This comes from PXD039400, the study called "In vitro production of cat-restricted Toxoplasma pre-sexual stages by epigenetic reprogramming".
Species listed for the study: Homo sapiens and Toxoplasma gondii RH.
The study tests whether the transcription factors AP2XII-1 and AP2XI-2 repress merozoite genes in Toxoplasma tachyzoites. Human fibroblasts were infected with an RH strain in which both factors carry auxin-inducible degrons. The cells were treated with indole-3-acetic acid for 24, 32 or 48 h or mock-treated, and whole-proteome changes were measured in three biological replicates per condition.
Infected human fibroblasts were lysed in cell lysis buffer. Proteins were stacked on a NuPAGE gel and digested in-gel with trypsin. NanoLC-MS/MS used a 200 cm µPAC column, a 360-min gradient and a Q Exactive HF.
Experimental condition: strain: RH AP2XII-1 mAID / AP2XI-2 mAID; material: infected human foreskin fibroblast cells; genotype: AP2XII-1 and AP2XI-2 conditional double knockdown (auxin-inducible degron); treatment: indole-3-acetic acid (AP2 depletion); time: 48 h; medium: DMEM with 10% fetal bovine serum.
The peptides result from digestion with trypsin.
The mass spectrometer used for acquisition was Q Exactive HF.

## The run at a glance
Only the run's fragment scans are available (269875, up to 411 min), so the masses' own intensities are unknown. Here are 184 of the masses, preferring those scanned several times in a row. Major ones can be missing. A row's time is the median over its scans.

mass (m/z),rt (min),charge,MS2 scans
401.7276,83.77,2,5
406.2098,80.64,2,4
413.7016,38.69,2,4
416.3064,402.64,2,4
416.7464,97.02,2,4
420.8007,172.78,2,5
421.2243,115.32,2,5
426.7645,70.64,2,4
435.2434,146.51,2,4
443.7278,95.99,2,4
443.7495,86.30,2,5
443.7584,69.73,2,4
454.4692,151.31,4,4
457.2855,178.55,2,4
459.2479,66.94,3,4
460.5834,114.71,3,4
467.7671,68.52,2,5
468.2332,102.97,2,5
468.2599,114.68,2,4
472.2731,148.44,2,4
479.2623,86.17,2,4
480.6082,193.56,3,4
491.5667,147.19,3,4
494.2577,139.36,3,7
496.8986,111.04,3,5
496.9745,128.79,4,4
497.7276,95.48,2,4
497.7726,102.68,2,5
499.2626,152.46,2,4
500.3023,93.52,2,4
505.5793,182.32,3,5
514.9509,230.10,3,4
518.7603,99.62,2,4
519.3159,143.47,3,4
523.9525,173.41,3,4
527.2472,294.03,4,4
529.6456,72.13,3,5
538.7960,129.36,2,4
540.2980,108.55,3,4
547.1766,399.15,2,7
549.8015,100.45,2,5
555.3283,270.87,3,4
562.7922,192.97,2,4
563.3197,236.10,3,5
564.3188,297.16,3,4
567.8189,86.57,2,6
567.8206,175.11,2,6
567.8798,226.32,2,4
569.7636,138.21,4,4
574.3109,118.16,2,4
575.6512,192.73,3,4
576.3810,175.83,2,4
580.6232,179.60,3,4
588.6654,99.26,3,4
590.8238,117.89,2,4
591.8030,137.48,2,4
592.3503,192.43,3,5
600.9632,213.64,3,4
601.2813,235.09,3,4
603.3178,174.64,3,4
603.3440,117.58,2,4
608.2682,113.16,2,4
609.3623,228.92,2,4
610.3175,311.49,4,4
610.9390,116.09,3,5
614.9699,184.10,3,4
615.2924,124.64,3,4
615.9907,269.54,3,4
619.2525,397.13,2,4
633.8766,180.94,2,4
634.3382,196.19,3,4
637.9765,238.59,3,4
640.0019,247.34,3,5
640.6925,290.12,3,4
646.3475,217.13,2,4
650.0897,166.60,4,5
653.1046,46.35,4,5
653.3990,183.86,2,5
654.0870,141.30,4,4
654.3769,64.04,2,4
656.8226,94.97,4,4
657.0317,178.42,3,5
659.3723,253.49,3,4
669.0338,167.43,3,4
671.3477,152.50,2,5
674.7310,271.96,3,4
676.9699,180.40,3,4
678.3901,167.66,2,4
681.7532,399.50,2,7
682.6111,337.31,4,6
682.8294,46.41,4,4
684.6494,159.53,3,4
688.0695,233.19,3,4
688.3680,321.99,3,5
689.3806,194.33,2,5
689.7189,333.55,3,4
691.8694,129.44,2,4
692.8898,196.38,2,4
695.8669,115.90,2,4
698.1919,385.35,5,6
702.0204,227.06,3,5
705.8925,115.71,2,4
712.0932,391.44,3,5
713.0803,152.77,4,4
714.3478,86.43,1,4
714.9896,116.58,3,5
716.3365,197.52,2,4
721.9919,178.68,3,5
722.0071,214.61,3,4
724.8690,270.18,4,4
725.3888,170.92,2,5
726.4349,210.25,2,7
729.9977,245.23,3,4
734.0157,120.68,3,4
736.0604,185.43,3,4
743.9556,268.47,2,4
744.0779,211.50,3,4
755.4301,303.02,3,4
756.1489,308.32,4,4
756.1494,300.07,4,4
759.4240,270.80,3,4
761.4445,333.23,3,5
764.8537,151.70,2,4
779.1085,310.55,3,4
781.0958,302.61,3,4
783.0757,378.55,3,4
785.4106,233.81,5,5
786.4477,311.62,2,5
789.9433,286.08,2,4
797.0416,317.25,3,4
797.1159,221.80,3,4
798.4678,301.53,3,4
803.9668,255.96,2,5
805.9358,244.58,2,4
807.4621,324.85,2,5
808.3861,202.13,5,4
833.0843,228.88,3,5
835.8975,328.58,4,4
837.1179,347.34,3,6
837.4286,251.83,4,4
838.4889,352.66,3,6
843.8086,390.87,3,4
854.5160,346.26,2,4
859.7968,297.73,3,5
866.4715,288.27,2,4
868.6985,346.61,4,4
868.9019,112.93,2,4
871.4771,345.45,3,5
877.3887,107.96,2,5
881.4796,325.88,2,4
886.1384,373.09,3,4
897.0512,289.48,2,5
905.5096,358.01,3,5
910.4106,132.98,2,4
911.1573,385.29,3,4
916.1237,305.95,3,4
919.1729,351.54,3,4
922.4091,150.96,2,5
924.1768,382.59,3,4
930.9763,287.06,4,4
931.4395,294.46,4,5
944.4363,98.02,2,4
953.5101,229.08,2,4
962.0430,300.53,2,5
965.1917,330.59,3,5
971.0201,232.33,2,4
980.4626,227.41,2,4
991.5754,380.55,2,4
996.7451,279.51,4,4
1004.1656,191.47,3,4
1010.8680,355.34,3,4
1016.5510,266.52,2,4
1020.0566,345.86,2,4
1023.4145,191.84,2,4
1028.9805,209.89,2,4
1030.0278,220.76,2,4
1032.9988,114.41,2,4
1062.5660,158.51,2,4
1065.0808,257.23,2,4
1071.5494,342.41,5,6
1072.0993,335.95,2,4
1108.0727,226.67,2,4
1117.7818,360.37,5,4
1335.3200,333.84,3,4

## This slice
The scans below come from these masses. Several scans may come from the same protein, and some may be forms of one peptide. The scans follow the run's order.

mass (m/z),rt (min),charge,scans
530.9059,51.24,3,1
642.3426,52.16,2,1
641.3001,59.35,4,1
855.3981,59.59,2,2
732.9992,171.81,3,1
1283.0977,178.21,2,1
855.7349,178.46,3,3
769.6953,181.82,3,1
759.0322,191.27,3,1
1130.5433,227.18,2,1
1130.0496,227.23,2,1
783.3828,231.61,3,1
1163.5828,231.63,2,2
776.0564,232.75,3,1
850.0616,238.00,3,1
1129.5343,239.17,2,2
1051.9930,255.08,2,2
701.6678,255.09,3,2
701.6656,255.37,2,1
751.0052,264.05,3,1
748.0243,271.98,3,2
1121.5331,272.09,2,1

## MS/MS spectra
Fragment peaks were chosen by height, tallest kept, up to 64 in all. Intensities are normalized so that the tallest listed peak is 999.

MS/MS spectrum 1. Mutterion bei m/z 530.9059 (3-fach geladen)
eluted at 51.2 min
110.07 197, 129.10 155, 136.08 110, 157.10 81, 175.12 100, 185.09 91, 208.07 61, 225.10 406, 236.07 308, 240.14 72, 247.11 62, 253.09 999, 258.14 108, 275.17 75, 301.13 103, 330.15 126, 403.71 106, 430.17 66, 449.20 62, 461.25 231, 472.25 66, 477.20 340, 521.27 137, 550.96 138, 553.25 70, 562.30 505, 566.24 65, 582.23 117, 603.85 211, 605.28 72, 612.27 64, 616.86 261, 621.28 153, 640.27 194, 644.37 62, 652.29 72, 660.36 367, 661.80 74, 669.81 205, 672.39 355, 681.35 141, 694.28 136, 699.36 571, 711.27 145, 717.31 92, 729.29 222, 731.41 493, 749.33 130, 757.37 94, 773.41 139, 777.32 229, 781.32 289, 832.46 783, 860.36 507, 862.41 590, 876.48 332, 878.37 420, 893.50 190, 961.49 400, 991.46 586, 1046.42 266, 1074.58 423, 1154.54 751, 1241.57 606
Candidate: DHPSYEYHTWQK - 0.99
Source protein: Elongation factor 1-gamma, putative (BN1205_007630, B9Q2T3, Toxoplasma gondii)
Assignments: y2 (275.17), y3 (461.25), y4 (562.30), y5 (699.36), y6 (862.41), y7 (991.46), y8 (1154.54), y9 (1241.57), y9^2+ (621.28), y10^2+ (669.81), b2 (253.09), b6 (729.29), y1-H2O (129.10), y2-NH3 (258.14), y5-H2O (681.35), b5-H2O (582.23), b6-H2O (711.27), a2 (225.10), internal PS-CO (157.10), internal PS (185.09), internal YH (301.13), internal EYH (430.17), internal PSYE (477.20), internal HTWQ (553.25), internal PSYEY (640.27), internal PSYEYH (777.32), Imm-H (110.07), Imm-Y (136.08)

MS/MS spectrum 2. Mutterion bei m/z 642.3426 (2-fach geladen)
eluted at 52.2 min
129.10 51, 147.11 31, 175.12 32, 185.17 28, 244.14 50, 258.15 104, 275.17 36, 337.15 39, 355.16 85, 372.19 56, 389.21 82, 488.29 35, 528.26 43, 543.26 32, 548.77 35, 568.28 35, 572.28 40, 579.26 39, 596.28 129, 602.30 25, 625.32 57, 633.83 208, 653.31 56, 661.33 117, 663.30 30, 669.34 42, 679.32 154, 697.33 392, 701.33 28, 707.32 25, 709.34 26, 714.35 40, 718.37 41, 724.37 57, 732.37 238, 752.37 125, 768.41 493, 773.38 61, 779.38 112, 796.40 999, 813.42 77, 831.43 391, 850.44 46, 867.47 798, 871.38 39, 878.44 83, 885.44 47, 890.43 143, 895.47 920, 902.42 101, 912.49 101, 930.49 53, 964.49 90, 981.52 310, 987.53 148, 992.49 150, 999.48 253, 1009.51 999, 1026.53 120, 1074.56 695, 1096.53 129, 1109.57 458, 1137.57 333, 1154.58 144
Candidate: RFYETVVNQK - 0.99
Source protein: Elongation factor 1-gamma, putative (BN1205_007630, B9Q2T3, Toxoplasma gondii)
Assignments: y1 (147.11), y2 (275.17), y3 (389.21), b4 (596.28), b5 (697.33), b6 (796.40), b7 (895.47), b8 (1009.51), b9 (1137.57), y1-H2O (129.10), y2-NH3 (258.15), y3-NH3 (372.19), y9-H2O (1109.57), b4-NH3 (579.26), b5-H2O (679.32), b6-NH3 (779.38), b7-NH3 (878.44), b8-NH3 (992.49), a5 (669.34), a6 (768.41), a7 (867.47), a8 (981.52), prec-NH3^2+ (633.83)

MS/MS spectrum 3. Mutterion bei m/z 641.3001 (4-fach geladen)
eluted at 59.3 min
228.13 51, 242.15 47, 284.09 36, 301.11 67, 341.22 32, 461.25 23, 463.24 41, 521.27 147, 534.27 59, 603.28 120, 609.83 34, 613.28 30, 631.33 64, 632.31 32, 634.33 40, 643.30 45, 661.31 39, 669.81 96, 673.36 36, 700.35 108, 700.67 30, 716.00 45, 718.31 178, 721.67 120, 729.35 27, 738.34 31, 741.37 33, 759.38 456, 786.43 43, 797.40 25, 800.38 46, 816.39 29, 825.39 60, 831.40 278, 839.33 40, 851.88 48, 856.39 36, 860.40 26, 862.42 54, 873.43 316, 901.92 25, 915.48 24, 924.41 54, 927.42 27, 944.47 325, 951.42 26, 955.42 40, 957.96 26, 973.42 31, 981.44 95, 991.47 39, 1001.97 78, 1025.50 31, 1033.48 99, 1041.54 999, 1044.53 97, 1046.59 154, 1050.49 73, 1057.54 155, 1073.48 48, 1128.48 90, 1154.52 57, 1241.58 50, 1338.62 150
Against scan 1, this peptide measures about 971.48 Da heavier. Shared peaks include that scan's y3, y6, y7, y8 and y10^2+.
Candidate: GQDVPSLM(ox)KDHPSYEYHTWQK - 0.99
Source protein: Elongation factor 1-gamma, putative (BN1205_007630, B9Q2T3, Toxoplasma gondii)
Assignments: y3 (461.25), y6 (862.42), y7 (991.47), y8 (1154.52), y10 (1338.62), y10^2+ (669.81), y11^2+ (738.34), y16^2+ (1033.48), y17^3+ (721.67), b3 (301.11), b12^2+ (661.31), y14-H2O^2+ (924.41), y15-NH3^2+ (981.44), y17-NH3^2+ (1073.48), b3-NH3 (284.09)

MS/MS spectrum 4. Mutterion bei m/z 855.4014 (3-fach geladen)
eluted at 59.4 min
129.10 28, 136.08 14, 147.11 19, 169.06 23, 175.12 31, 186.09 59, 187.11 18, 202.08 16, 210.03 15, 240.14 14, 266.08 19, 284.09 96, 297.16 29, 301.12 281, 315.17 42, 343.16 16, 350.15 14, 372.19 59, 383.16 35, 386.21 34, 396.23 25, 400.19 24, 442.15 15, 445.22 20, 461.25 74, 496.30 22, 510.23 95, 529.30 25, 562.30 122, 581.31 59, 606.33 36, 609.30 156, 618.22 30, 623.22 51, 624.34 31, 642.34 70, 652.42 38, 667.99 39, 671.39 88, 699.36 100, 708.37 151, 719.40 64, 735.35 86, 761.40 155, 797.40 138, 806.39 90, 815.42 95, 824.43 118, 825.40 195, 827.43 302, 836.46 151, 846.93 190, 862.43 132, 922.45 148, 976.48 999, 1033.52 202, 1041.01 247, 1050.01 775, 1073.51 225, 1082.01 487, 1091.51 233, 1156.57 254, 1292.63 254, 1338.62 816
Candidate: GQDVPSLM(ox)KDHPSYEYHTWQK picked at isotope +2 - 0.90
Source protein: Elongation factor 1-gamma, putative (BN1205_007630, B9Q2T3, Toxoplasma gondii)
Assignments: y1 (147.11), y3 (461.25), y4 (562.30), y5 (699.36), y6 (862.43), y10 (1338.62), y17^2+ (1082.01), b2 (186.09), b3 (301.12), b4 (400.19), y1-H2O (129.10), y17-CH4SO^2+ (1050.01), b2-NH3 (169.06), b3-NH3 (284.09), b4-NH3 (383.16), a4 (372.19), internal QDV (343.16), internal DHP (350.15), internal PSLM(ox) (445.22), Imm-Y (136.08)

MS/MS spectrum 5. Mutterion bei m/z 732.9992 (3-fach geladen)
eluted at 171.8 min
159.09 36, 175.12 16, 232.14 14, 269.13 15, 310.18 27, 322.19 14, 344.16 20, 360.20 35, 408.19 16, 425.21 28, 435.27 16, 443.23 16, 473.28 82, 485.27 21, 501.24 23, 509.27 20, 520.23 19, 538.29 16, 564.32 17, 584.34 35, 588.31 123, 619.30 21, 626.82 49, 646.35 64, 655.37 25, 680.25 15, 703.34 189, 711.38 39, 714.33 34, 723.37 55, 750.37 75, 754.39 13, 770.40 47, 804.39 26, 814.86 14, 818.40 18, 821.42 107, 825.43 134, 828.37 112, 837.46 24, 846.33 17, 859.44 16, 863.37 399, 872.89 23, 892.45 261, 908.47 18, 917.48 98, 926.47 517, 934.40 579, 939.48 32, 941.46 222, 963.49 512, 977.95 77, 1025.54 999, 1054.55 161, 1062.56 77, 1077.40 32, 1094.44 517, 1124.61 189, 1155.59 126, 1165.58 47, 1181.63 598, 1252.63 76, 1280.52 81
Candidate: DKQLVADFWC(cam)AC(cam)DDIQGR - 0.99
Source protein: Elongation factor 1-gamma, putative (BN1205_007630, B9Q2T3, Toxoplasma gondii)
Assignments: y1 (175.12), y2 (232.14), y3 (360.20), y4 (473.28), y5 (588.31), y6 (703.34), y7 (863.37), y8 (934.40), y9 (1094.44), y10 (1280.52), b4 (485.27), b5 (584.34), b6 (655.37), b7 (770.40), b8 (917.48), Imm-W (159.09)

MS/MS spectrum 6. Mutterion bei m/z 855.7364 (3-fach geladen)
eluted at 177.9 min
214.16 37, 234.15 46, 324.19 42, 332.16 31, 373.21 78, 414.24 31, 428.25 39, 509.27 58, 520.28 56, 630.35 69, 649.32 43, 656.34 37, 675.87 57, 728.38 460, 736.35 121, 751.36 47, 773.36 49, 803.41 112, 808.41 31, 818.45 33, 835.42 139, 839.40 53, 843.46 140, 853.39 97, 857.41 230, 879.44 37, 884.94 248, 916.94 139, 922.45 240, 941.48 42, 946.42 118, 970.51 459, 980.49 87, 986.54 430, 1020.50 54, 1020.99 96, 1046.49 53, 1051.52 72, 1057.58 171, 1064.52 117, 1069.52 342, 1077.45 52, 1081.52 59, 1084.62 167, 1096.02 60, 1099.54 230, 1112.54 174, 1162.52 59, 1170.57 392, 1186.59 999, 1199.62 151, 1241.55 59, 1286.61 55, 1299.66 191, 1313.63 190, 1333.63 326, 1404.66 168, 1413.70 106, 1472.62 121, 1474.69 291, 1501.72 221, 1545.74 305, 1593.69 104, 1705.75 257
Candidate: QLVADFWC(cam)AC(cam)DDIQGRPIADSK - 0.99
Source protein: Elongation factor 1-gamma, putative (BN1205_007630, B9Q2T3, Toxoplasma gondii)
Assignments: y2 (234.15), y6 (630.35), y8 (843.46), y10 (1084.62), y11 (1199.62), y13 (1474.69), y14 (1545.74), y14^2+ (773.36), y15 (1705.75), y15^2+ (853.39), y16^2+ (946.42), y18^2+ (1077.45), y20^2+ (1162.52), y12-NH3^2+ (649.32), b3-NH3 (324.19), b5-H2O (509.27), b6-H2O (656.34), a2 (214.16)

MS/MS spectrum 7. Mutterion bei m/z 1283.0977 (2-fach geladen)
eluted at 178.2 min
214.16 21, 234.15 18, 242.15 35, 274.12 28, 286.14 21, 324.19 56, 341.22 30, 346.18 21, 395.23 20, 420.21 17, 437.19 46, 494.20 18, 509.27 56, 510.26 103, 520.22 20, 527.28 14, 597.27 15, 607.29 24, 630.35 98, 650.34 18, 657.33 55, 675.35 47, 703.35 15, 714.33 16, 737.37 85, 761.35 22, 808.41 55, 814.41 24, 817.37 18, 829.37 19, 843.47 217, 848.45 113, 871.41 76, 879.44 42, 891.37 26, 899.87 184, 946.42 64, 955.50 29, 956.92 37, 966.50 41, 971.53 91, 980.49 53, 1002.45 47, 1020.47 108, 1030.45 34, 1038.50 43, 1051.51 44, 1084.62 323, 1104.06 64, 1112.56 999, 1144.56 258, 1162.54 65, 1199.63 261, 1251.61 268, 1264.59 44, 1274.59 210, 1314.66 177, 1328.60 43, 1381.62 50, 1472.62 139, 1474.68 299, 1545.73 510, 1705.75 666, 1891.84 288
The same neutral mass as scan 6, in a different charge state and at about the same time. Recurring here: scan 6's y8, y10, y11, y13, y14, y15, y16^2+ and y20^2+.
Candidate: QLVADFWC(cam)AC(cam)DDIQGRPIADSK - 0.99
Source protein: Elongation factor 1-gamma, putative (BN1205_007630, B9Q2T3, Toxoplasma gondii)
Assignments: y2 (234.15), y4 (420.21), y6 (630.35), y8 (843.47), y9 (971.53), y10 (1084.62), y11 (1199.63), y12 (1314.66), y13 (1474.68), y14 (1545.73), y15 (1705.75), y16 (1891.84), y16^2+ (946.42), y20^2+ (1162.54), b2 (242.15), b3 (341.22), b5 (527.28), b8 (1020.47), b3-NH3 (324.19), b4-NH3 (395.23), b5-H2O (509.27), b5-NH3 (510.26), b6-NH3 (657.33), b8-H2O (1002.45), a2 (214.16), prec-NH3^2+ (1274.59), internal VAD (286.14), internal ADFW (520.22)
Apparently also in the isolation window: LC(cam)YVALDFEQEM(ox)ATAASSSSLEK [z=2] - b2 (274.12), b3 (437.19), b5 (607.29), y7 (737.37), y8 (808.41), y9 (879.44), y10 (980.49)

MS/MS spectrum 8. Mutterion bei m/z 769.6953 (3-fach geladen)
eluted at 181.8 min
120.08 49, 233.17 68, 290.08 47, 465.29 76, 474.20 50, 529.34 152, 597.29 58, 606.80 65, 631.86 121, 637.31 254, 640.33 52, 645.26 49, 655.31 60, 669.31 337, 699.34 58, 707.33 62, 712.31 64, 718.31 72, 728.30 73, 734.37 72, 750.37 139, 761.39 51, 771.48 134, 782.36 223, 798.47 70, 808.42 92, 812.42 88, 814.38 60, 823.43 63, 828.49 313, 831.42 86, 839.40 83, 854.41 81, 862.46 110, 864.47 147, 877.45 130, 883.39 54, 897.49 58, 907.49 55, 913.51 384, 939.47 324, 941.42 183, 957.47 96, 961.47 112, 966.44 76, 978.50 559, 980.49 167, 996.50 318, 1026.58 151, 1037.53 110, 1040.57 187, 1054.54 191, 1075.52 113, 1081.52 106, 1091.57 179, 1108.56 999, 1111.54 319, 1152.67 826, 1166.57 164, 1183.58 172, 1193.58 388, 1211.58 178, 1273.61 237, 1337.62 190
Candidate: C(cam)ELDLLPEPTM(ox)DLNEW(diox)KR - 0.30
Source protein: Elongation factor 1-gamma, putative (BN1205_007630, B9Q2T3, Toxoplasma gondii), if the peptide is right
Assignments: y6 (877.45), y10 (1337.62), y10^2+ (669.31), y12^2+ (782.36), b2 (290.08), y8-CH4SO (1075.52), y10-CH4SO (1273.61), y10-CH4SO^2+ (637.31)

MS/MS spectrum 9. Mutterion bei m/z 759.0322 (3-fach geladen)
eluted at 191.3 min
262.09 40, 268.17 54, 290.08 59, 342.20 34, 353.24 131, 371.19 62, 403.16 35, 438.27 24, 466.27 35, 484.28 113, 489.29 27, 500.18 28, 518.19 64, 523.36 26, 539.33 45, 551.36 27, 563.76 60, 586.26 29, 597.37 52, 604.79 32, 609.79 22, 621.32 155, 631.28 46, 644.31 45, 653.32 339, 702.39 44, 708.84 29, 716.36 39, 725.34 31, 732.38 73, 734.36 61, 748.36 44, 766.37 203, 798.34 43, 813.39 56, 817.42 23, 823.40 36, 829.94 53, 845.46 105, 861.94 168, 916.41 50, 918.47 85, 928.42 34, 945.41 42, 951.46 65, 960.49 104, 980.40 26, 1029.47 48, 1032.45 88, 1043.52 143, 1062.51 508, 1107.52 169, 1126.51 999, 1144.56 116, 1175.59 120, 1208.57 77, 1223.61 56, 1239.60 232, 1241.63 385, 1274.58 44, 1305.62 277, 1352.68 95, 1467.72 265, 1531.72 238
Candidate: C(cam)ELDLLPEPTM(ox)DLNEWKR - 0.99
Source protein: Elongation factor 1-gamma, putative (BN1205_007630, B9Q2T3, Toxoplasma gondii)
Assignments: y3 (489.29), y5 (732.38), y6 (845.46), y7 (960.49), y8 (1107.52), y9 (1208.57), y9^2+ (604.79), y10 (1305.62), y10^2+ (653.32), y12 (1531.72), y12^2+ (766.37), b2 (290.08), b3 (403.16), b4 (518.19), b5 (631.28), y8-CH4SO (1043.52), y10-CH4SO (1241.63), y10-CH4SO^2+ (621.32), y10-H2O^2+ (644.31), y11-H2O^2+ (708.84), y12-CH4SO (1467.72), y12-CH4SO^2+ (734.36), b4-H2O (500.18), b7-H2O (823.40), a2 (262.09), internal LDL (342.20)
Apparently also in the isolation window: AVGPLIPSSVIIPTDM(ox)KDFEK [z=3] - b5 (438.27), b6 (551.36), y9 (1126.51), y11 (1352.68)

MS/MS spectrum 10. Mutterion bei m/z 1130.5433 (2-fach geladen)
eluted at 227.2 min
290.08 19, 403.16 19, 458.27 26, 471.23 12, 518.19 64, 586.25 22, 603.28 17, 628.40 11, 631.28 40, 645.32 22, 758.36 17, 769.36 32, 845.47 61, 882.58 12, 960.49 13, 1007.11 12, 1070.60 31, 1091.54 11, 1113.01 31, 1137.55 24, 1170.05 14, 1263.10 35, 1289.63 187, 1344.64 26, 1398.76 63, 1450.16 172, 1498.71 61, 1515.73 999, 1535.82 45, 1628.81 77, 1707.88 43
Candidate: C(cam)ELDLLPEPTMDLNEWKR picked at isotope +1 - 0.99
Source protein: Elongation factor 1-gamma, putative (BN1205_007630, B9Q2T3, Toxoplasma gondii)
Assignments: y6 (845.47), y7 (960.49), y10 (1289.63), y10^2+ (645.32), y12 (1515.73), y13 (1628.81), b2 (290.08), b3 (403.16), b4 (518.19), b5 (631.28), y12-NH3 (1498.71), a5 (603.28)

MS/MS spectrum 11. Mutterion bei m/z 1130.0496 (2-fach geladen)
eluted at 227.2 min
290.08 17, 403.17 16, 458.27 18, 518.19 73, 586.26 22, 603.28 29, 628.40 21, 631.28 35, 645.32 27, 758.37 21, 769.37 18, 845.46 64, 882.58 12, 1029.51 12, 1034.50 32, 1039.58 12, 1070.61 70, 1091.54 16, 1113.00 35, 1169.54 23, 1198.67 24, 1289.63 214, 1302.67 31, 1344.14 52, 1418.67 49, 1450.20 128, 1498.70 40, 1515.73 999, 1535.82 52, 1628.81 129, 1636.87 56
Relative to scan 9, the neutral mass is about 15.99 Da lighter. Shared peaks include scan 9's b2, b3, b4, b5 and y6. Shifted by that mass, divided by the ion's charge: that scan's y8 to 1091.54, y10 to 1289.63, y10^2+ to 645.32, y12 to 1515.73, y12^2+ to 758.37.
Candidate: C(cam)ELDLLPEPTMDLNEWKR - 0.99
Source protein: Elongation factor 1-gamma, putative (BN1205_007630, B9Q2T3, Toxoplasma gondii)
Assignments: y6 (845.46), y8 (1091.54), y10 (1289.63), y10^2+ (645.32), y11 (1418.67), y12 (1515.73), y12^2+ (758.37), y13 (1628.81), b2 (290.08), b3 (403.17), b4 (518.19), b5 (631.28), y12-NH3 (1498.70), a5 (603.28)

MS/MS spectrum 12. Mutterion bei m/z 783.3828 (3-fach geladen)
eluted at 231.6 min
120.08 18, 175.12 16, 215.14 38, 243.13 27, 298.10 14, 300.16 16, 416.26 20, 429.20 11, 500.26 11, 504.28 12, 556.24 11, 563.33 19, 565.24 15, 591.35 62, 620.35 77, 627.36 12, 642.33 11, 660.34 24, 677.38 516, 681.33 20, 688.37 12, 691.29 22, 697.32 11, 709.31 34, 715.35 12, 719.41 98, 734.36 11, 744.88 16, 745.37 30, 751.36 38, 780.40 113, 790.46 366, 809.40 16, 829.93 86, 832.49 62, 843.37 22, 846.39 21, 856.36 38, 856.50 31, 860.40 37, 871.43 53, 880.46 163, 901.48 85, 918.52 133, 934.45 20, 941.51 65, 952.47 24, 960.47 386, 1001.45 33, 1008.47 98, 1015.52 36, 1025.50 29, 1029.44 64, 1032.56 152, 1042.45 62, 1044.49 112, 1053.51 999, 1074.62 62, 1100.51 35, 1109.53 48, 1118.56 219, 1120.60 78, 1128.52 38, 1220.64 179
Candidate: not identified

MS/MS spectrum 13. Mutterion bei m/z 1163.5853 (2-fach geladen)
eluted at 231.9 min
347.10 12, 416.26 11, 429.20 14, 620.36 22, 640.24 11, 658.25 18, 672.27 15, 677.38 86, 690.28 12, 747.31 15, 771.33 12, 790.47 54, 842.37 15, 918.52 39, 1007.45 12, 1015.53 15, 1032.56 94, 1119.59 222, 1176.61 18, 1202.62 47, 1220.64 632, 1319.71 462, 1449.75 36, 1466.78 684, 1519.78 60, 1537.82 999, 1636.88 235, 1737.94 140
Candidate: LEGEC(cam)TVAFVTSNQLGGFLQR - 0.99
Source protein: Elongation factor 1-gamma, putative (BN1205_007630, B9Q2T3, Toxoplasma gondii)
Assignments: y3 (416.26), y5 (620.36), y6 (677.38), y7 (790.47), y8 (918.52), y9 (1032.56), y10 (1119.59), y11 (1220.64), y12 (1319.71), y13 (1466.78), y14 (1537.82), y15 (1636.88), y16 (1737.94), b4 (429.20), b6 (690.28), b9 (1007.45), y9-NH3 (1015.53), y13-NH3 (1449.75), b6-H2O (672.27), b7-H2O (771.33), b8-H2O (842.37), internal GEC(cam) (347.10)

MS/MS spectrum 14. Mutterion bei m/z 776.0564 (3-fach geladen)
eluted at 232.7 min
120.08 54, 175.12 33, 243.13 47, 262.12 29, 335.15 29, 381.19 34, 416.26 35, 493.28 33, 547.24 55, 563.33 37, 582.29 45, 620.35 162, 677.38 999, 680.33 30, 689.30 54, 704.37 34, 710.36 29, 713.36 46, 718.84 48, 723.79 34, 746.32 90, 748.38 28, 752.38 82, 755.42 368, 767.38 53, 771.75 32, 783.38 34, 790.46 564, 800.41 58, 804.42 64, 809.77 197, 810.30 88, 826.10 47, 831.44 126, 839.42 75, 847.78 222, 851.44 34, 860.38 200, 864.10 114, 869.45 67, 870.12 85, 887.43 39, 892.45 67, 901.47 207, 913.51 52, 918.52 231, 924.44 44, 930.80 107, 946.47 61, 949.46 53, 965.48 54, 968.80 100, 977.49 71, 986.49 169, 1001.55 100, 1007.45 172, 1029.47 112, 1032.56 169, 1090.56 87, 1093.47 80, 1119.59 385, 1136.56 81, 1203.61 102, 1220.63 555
The same neutral mass as scan 13, at another charge. The peaks in common include that scan's y3, y5, y6, y7, y8, y9, y10 and y11.
Candidate: LEGEC(cam)TVAFVTSNQLGGFLQR - 0.99
Source protein: Elongation factor 1-gamma, putative (BN1205_007630, B9Q2T3, Toxoplasma gondii)
Assignments: y1 (175.12), y3 (416.26), y4 (563.33), y5 (620.35), y6 (677.38), y7 (790.46), y8 (918.52), y9 (1032.56), y10 (1119.59), y11 (1220.63), b8 (860.38), b9 (1007.45), y11-NH3 (1203.61), internal GGF (262.12), Imm-F (120.08)

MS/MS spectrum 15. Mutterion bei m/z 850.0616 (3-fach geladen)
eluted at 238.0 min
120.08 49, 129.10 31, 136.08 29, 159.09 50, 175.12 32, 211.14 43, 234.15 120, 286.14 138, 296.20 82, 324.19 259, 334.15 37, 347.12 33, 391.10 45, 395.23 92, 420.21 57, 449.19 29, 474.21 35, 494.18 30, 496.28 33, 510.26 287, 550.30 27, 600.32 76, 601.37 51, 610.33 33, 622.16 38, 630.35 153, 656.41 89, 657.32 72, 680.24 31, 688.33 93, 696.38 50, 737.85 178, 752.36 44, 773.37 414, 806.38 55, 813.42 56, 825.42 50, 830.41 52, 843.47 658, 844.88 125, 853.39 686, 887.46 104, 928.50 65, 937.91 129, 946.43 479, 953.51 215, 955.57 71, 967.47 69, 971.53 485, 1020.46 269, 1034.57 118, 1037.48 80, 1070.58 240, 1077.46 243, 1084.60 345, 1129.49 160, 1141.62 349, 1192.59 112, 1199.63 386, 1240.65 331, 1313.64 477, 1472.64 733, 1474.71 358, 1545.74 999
Relative to scan 7, this peptide measures about 17.02 Da lighter. The peaks in common include scan 7's y4, y6, y8, y9, y10, y13, y14 and y16^2+. Moved by the same mass: scan 7's b3 to 324.19, b5 to 510.26.
Candidate: (pyro)-QLVADFWC(cam)AC(cam)DDIQGRPIADSK - 0.99
Source protein: Elongation factor 1-gamma, putative (BN1205_007630, B9Q2T3, Toxoplasma gondii)
Assignments: y2 (234.15), y4 (420.21), y6 (630.35), y8 (843.47), y9 (971.53), y10 (1084.60), y11^2+ (600.32), y13 (1474.71), y13^2+ (737.85), y14 (1545.74), y14^2+ (773.37), y15^2+ (853.39), y16^2+ (946.43), b3 (324.19), b4 (395.23), b5 (510.26), y1-H2O (129.10), y9-H2O (953.51), y15-NH3^2+ (844.88), y16-NH3^2+ (937.91), a3 (296.20), internal PI (211.14), internal VAD (286.14), internal WC(cam) (347.12), internal C(cam)DD (391.10), internal DFW (449.19), internal FWC(cam) (494.18), Imm-F (120.08), Imm-W (159.09)

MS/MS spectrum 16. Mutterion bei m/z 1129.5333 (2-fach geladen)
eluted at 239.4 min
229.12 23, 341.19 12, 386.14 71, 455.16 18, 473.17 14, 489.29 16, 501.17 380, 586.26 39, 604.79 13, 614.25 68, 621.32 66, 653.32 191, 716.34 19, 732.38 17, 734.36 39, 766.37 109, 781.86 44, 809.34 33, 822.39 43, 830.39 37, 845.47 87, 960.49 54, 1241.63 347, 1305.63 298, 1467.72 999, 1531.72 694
Compared with scan 9, this peptide measures about 17.02 Da lighter. Recurring here: scan 9's y5, y6, y7, y9^2+, y10, y10^2+, y12 and y12^2+. Moved by the same mass: scan 9's b3 to 386.14, b4 to 501.17, b5 to 614.25.
Candidate: C(pyrocam)ELDLLPEPTM(ox)DLNEWKR - 0.70
Source protein: Elongation factor 1-gamma, putative (BN1205_007630, B9Q2T3, Toxoplasma gondii), if the peptide is right
Assignments: y3 (489.29), y5 (732.38), y6 (845.47), y7 (960.49), y9^2+ (604.79), y10 (1305.63), y10^2+ (653.32), y12 (1531.72), y12^2+ (766.37), b3 (386.14), b4 (501.17), b5 (614.25), y10-CH4SO (1241.63), y10-CH4SO^2+ (621.32), y12-CH4SO (1467.72), y12-CH4SO^2+ (734.36), a4 (473.17), a5 (586.26), internal LD (229.12)

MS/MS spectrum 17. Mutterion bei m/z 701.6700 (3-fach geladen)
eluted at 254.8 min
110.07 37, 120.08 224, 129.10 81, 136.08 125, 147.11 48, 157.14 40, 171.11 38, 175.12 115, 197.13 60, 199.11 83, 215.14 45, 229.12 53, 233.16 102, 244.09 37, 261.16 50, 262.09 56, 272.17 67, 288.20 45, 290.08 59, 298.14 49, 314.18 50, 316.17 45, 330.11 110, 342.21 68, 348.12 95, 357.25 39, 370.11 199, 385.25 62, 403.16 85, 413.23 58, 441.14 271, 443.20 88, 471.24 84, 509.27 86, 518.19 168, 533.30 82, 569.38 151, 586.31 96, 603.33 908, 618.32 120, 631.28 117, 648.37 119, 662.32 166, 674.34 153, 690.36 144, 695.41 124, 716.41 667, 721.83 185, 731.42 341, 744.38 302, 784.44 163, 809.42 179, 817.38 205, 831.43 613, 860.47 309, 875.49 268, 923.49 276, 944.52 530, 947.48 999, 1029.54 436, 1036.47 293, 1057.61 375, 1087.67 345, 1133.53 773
Compared with scan 11, the neutral mass is about 156.10 Da lighter. Shared peaks include scan 11's b2, b3, b4 and b5. Shifted by that mass: that scan's y10 to 1133.53 (y9 here).
Candidate: C(cam)ELDLLPEPTMDLNEWK - 0.90
Source protein: Elongation factor 1-gamma, putative (BN1205_007630, B9Q2T3, Toxoplasma gondii)
Assignments: y1 (147.11), y8 (1036.47), y9 (1133.53), b2 (290.08), b3 (403.16), b4 (518.19), b5 (631.28), y1-H2O (129.10), y2-NH3 (316.17), a2 (262.09)

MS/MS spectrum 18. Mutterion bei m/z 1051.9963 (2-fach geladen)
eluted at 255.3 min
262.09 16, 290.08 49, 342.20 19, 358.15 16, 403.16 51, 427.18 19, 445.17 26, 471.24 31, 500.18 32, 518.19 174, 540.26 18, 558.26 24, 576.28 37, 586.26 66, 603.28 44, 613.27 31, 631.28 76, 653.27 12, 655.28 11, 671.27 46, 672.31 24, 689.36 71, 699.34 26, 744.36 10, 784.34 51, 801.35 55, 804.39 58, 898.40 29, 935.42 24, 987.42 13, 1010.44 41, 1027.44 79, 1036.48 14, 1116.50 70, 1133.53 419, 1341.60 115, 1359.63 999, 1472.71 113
Same neutral mass as scan 17, at another charge. Recurring here: scan 17's b2, b3, b4, b5, y8 and y9.
Candidate: C(cam)ELDLLPEPTMDLNEWK - 0.99
Source protein: Elongation factor 1-gamma, putative (BN1205_007630, B9Q2T3, Toxoplasma gondii)
Assignments: y4 (576.28), y5 (689.36), y6 (804.39), y7 (935.42), y8 (1036.48), y9 (1133.53), y11 (1359.63), y12 (1472.71), b2 (290.08), b3 (403.16), b4 (518.19), b5 (631.28), b6 (744.36), y4-H2O (558.26), y9-NH3 (1116.50), y11-H2O (1341.60), b4-H2O (500.18), b5-H2O (613.27), a2 (262.09), a5 (603.28), internal LDL (342.20), internal PTMD (445.17), internal PEPTMD (671.27)

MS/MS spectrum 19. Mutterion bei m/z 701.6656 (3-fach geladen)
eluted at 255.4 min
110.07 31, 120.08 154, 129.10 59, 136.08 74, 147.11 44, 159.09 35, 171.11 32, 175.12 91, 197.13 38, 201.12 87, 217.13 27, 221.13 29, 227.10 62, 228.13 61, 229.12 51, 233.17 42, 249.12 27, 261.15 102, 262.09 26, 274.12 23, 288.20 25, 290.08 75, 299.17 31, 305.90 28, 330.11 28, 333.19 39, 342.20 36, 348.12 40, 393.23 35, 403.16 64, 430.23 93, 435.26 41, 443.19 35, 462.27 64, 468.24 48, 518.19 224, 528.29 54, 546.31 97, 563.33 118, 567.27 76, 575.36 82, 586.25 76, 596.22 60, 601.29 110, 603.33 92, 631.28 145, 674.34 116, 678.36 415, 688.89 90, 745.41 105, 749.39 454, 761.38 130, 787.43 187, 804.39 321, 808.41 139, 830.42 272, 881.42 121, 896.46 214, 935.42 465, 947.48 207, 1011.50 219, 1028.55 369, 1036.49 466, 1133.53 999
The same neutral mass as scan 18, in a different charge state and at about the same time. The peaks in common include scan 18's b2, b3, b4, b5, y6, y7, y8 and y9.
Candidate: C(cam)ELDLLPEPTMDLNEWK - 0.99
Source protein: Elongation factor 1-gamma, putative (BN1205_007630, B9Q2T3, Toxoplasma gondii)
Assignments: y1 (147.11), y2 (333.19), y6 (804.39), y7 (935.42), y8 (1036.49), y9 (1133.53), y9^2+ (567.27), b2 (290.08), b3 (403.16), b4 (518.19), b5 (631.28), y1-H2O (129.10), a2 (262.09), internal LDL (342.20), internal TMD (348.12), Imm-W (159.09)

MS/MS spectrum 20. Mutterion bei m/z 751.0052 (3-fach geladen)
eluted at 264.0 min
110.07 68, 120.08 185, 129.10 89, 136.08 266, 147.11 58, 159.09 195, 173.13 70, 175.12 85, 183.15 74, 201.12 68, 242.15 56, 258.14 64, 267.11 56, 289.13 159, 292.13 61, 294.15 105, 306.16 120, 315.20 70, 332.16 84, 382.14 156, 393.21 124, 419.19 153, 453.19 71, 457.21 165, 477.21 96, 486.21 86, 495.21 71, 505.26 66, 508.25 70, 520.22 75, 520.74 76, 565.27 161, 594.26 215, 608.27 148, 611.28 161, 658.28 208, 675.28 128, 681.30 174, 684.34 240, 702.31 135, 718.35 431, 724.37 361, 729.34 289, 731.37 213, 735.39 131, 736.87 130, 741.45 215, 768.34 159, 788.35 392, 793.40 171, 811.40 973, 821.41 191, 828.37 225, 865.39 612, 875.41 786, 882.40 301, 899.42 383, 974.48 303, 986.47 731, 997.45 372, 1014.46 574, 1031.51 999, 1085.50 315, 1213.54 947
Candidate: WFWEHLDAAGYSLW(diox)YM(ox)K - 0.90
Source protein: Elongation factor 1-gamma, putative (BN1205_007630, B9Q2T3, Toxoplasma gondii)
Assignments: y1 (147.11), y2 (294.15), y3 (457.21), y4 (675.28), y5 (788.35), y6 (875.41), b6 (899.42), b7 (1014.46), b8 (1085.50), b10 (1213.54), y1-H2O (129.10), y3-CH4SO (393.21), y4-CH4SO (611.28), y5-CH4SO (724.37), y6-CH4SO (811.40), b5-H2O (768.34), a2 (306.16), internal AGY (292.13), internal SLW(diox) (419.19), internal WEH (453.19), Imm-H (110.07), Imm-F (120.08), Imm-Y (136.08), Imm-W (159.09)

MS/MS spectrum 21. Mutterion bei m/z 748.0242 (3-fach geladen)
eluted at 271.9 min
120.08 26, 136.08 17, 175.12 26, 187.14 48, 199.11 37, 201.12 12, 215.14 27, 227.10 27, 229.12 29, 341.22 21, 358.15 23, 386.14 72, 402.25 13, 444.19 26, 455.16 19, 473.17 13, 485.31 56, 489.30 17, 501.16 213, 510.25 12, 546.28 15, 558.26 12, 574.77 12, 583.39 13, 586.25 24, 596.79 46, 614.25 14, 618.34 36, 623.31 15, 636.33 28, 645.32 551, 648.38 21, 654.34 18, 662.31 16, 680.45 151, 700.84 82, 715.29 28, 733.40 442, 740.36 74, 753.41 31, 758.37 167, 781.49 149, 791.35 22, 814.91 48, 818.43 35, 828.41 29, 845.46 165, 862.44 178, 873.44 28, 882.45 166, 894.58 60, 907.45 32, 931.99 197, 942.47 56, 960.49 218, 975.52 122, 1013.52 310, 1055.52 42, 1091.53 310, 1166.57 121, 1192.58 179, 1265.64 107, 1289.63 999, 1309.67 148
Against scan 11, this peptide measures about 17.03 Da lighter. Recurring here: scan 11's y6, y8, y10, y10^2+ and y12^2+. Shifted by that mass: that scan's b3 to 386.14, b4 to 501.16, b5 to 614.25.
Candidate: C(pyrocam)ELDLLPEPTMDLNEWKR - 0.70
Source protein: Elongation factor 1-gamma, putative (BN1205_007630, B9Q2T3, Toxoplasma gondii), if the peptide is right
Assignments: y1 (175.12), y3 (489.30), y4 (618.34), y6 (845.46), y7 (960.49), y8 (1091.53), y8^2+ (546.28), y9 (1192.58), y9^2+ (596.79), y10 (1289.63), y10^2+ (645.32), y12^2+ (758.37), y13^2+ (814.91), b3 (386.14), b4 (501.16), b5 (614.25), y7-H2O (942.47), y11-H2O^2+ (700.84), y14-H2O^2+ (862.44), a4 (473.17), a5 (586.25), internal PT (199.11), internal LD-CO (201.12), internal PE (227.10), internal LD (229.12), internal PTMDL (558.26)

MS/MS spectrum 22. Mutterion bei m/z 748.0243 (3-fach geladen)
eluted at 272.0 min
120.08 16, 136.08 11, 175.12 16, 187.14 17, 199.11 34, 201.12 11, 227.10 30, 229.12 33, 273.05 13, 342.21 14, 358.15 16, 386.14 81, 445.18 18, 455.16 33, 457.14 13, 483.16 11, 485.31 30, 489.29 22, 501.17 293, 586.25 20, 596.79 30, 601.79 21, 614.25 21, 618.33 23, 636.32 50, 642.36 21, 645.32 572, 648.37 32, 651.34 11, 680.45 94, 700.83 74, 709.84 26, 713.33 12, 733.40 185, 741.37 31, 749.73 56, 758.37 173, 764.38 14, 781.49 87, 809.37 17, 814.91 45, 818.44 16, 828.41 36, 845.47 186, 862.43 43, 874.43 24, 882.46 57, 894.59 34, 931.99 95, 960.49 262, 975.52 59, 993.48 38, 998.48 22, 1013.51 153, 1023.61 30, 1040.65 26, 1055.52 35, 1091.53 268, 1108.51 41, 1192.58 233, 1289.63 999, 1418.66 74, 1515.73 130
Against scan 11, the neutral mass is about 17.03 Da lighter. Shared peaks include scan 11's y6, y8, y10, y10^2+, y11, y12 and y12^2+. Shifted by that mass: scan 11's b2 to 273.05, b3 to 386.14, b4 to 501.17, b5 to 614.25.
Candidate: C(pyrocam)ELDLLPEPTMDLNEWKR - 0.75
Source protein: Elongation factor 1-gamma, putative (BN1205_007630, B9Q2T3, Toxoplasma gondii), if the peptide is right
Assignments: y1 (175.12), y3 (489.29), y4 (618.33), y6 (845.47), y7 (960.49), y8 (1091.53), y9 (1192.58), y9^2+ (596.79), y10 (1289.63), y10^2+ (645.32), y11 (1418.66), y11^2+ (709.84), y12 (1515.73), y12^2+ (758.37), y13^2+ (814.91), b2 (273.05), b3 (386.14), b4 (501.17), b5 (614.25), y10-H2O^2+ (636.32), y11-H2O^2+ (700.83), b4-H2O (483.16), a3 (358.15), a5 (586.25), internal PT (199.11), internal LD-CO (201.12), internal PE (227.10), internal LD (229.12), internal LDL (342.21), internal PTMD (445.18)

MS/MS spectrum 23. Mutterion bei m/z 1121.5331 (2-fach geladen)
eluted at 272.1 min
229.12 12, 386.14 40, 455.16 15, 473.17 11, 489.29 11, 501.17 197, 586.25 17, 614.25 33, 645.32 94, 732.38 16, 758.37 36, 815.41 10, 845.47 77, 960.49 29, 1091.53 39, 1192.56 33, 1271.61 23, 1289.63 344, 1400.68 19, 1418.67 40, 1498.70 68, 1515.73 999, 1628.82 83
Compared with scan 11, this peptide measures about 17.03 Da lighter. The peaks in common include that scan's y6, y8, y10, y10^2+, y11, y12, y12^2+ and y13. Shifted by that mass: scan 11's b3 to 386.14, b4 to 501.17, b5 to 614.25.
Candidate: C(pyrocam)ELDLLPEPTMDLNEWKR - 0.70
Source protein: Elongation factor 1-gamma, putative (BN1205_007630, B9Q2T3, Toxoplasma gondii), if the peptide is right
Assignments: y3 (489.29), y5 (732.38), y6 (845.47), y7 (960.49), y8 (1091.53), y10 (1289.63), y10^2+ (645.32), y11 (1418.67), y12 (1515.73), y12^2+ (758.37), y13 (1628.82), b3 (386.14), b4 (501.17), b5 (614.25), y10-H2O (1271.61), y11-H2O (1400.68), y12-NH3 (1498.70), a4 (473.17), a5 (586.25), internal LD (229.12)

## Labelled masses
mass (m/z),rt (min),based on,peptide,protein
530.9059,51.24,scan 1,DHPSYEYHTWQK,"Elongation factor 1-gamma, putative (B9Q2T3)"
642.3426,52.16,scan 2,RFYETVVNQK,"Elongation factor 1-gamma, putative (B9Q2T3)"
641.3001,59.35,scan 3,GQDVPSLM(ox)KDHPSYEYHTWQK,"Elongation factor 1-gamma, putative (B9Q2T3)"
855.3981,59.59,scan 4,GQDVPSLM(ox)KDHPSYEYHTWQK picked at isotope +2,"Elongation factor 1-gamma, putative (B9Q2T3)"
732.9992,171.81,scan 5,DKQLVADFWC(cam)AC(cam)DDIQGR,"Elongation factor 1-gamma, putative (B9Q2T3)"
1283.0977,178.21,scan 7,QLVADFWC(cam)AC(cam)DDIQGRPIADSK,"Elongation factor 1-gamma, putative (B9Q2T3)"
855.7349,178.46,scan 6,QLVADFWC(cam)AC(cam)DDIQGRPIADSK,"Elongation factor 1-gamma, putative (B9Q2T3)"
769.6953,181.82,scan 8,C(cam)ELDLLPEPTM(ox)DLNEW(diox)KR (only a guess),"Elongation factor 1-gamma, putative (B9Q2T3), if the peptide is right"
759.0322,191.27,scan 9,C(cam)ELDLLPEPTM(ox)DLNEWKR,"Elongation factor 1-gamma, putative (B9Q2T3)"
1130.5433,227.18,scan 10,C(cam)ELDLLPEPTMDLNEWKR picked at isotope +1,"Elongation factor 1-gamma, putative (B9Q2T3)"
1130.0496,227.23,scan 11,C(cam)ELDLLPEPTMDLNEWKR,"Elongation factor 1-gamma, putative (B9Q2T3)"
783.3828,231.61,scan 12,no label,-
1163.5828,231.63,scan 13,LEGEC(cam)TVAFVTSNQLGGFLQR,"Elongation factor 1-gamma, putative (B9Q2T3)"
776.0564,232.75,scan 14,LEGEC(cam)TVAFVTSNQLGGFLQR,"Elongation factor 1-gamma, putative (B9Q2T3)"
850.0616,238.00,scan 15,(pyro)-QLVADFWC(cam)AC(cam)DDIQGRPIADSK,"Elongation factor 1-gamma, putative (B9Q2T3)"
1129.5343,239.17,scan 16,C(pyrocam)ELDLLPEPTM(ox)DLNEWKR (uncertain),"Elongation factor 1-gamma, putative (B9Q2T3), if the peptide is right"
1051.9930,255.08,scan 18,C(cam)ELDLLPEPTMDLNEWK,"Elongation factor 1-gamma, putative (B9Q2T3)"
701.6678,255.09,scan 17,C(cam)ELDLLPEPTMDLNEWK,"Elongation factor 1-gamma, putative (B9Q2T3)"
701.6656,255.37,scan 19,C(cam)ELDLLPEPTMDLNEWK,"Elongation factor 1-gamma, putative (B9Q2T3)"
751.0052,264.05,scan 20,WFWEHLDAAGYSLW(diox)YM(ox)K,"Elongation factor 1-gamma, putative (B9Q2T3)"
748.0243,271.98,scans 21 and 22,C(pyrocam)ELDLLPEPTMDLNEWKR (uncertain),"Elongation factor 1-gamma, putative (B9Q2T3), if the peptide is right"
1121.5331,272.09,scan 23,C(pyrocam)ELDLLPEPTMDLNEWKR (uncertain),"Elongation factor 1-gamma, putative (B9Q2T3), if the peptide is right"

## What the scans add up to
- Scans 1, 2, 3, 4, 5, 6, 7, 9, 10, 11, 13, 14, 15, 17, 18, 19 and 20: 9 peptides of Elongation factor 1-gamma, putative (BN1205_007630, B9Q2T3, Toxoplasma gondii). These scans cover residues 181-190, 236-253, 268-284, 288-308, 340-360 and 368-391 of its 394 residues. Scans 8, 16, 21, 22 and 23 may belong here too.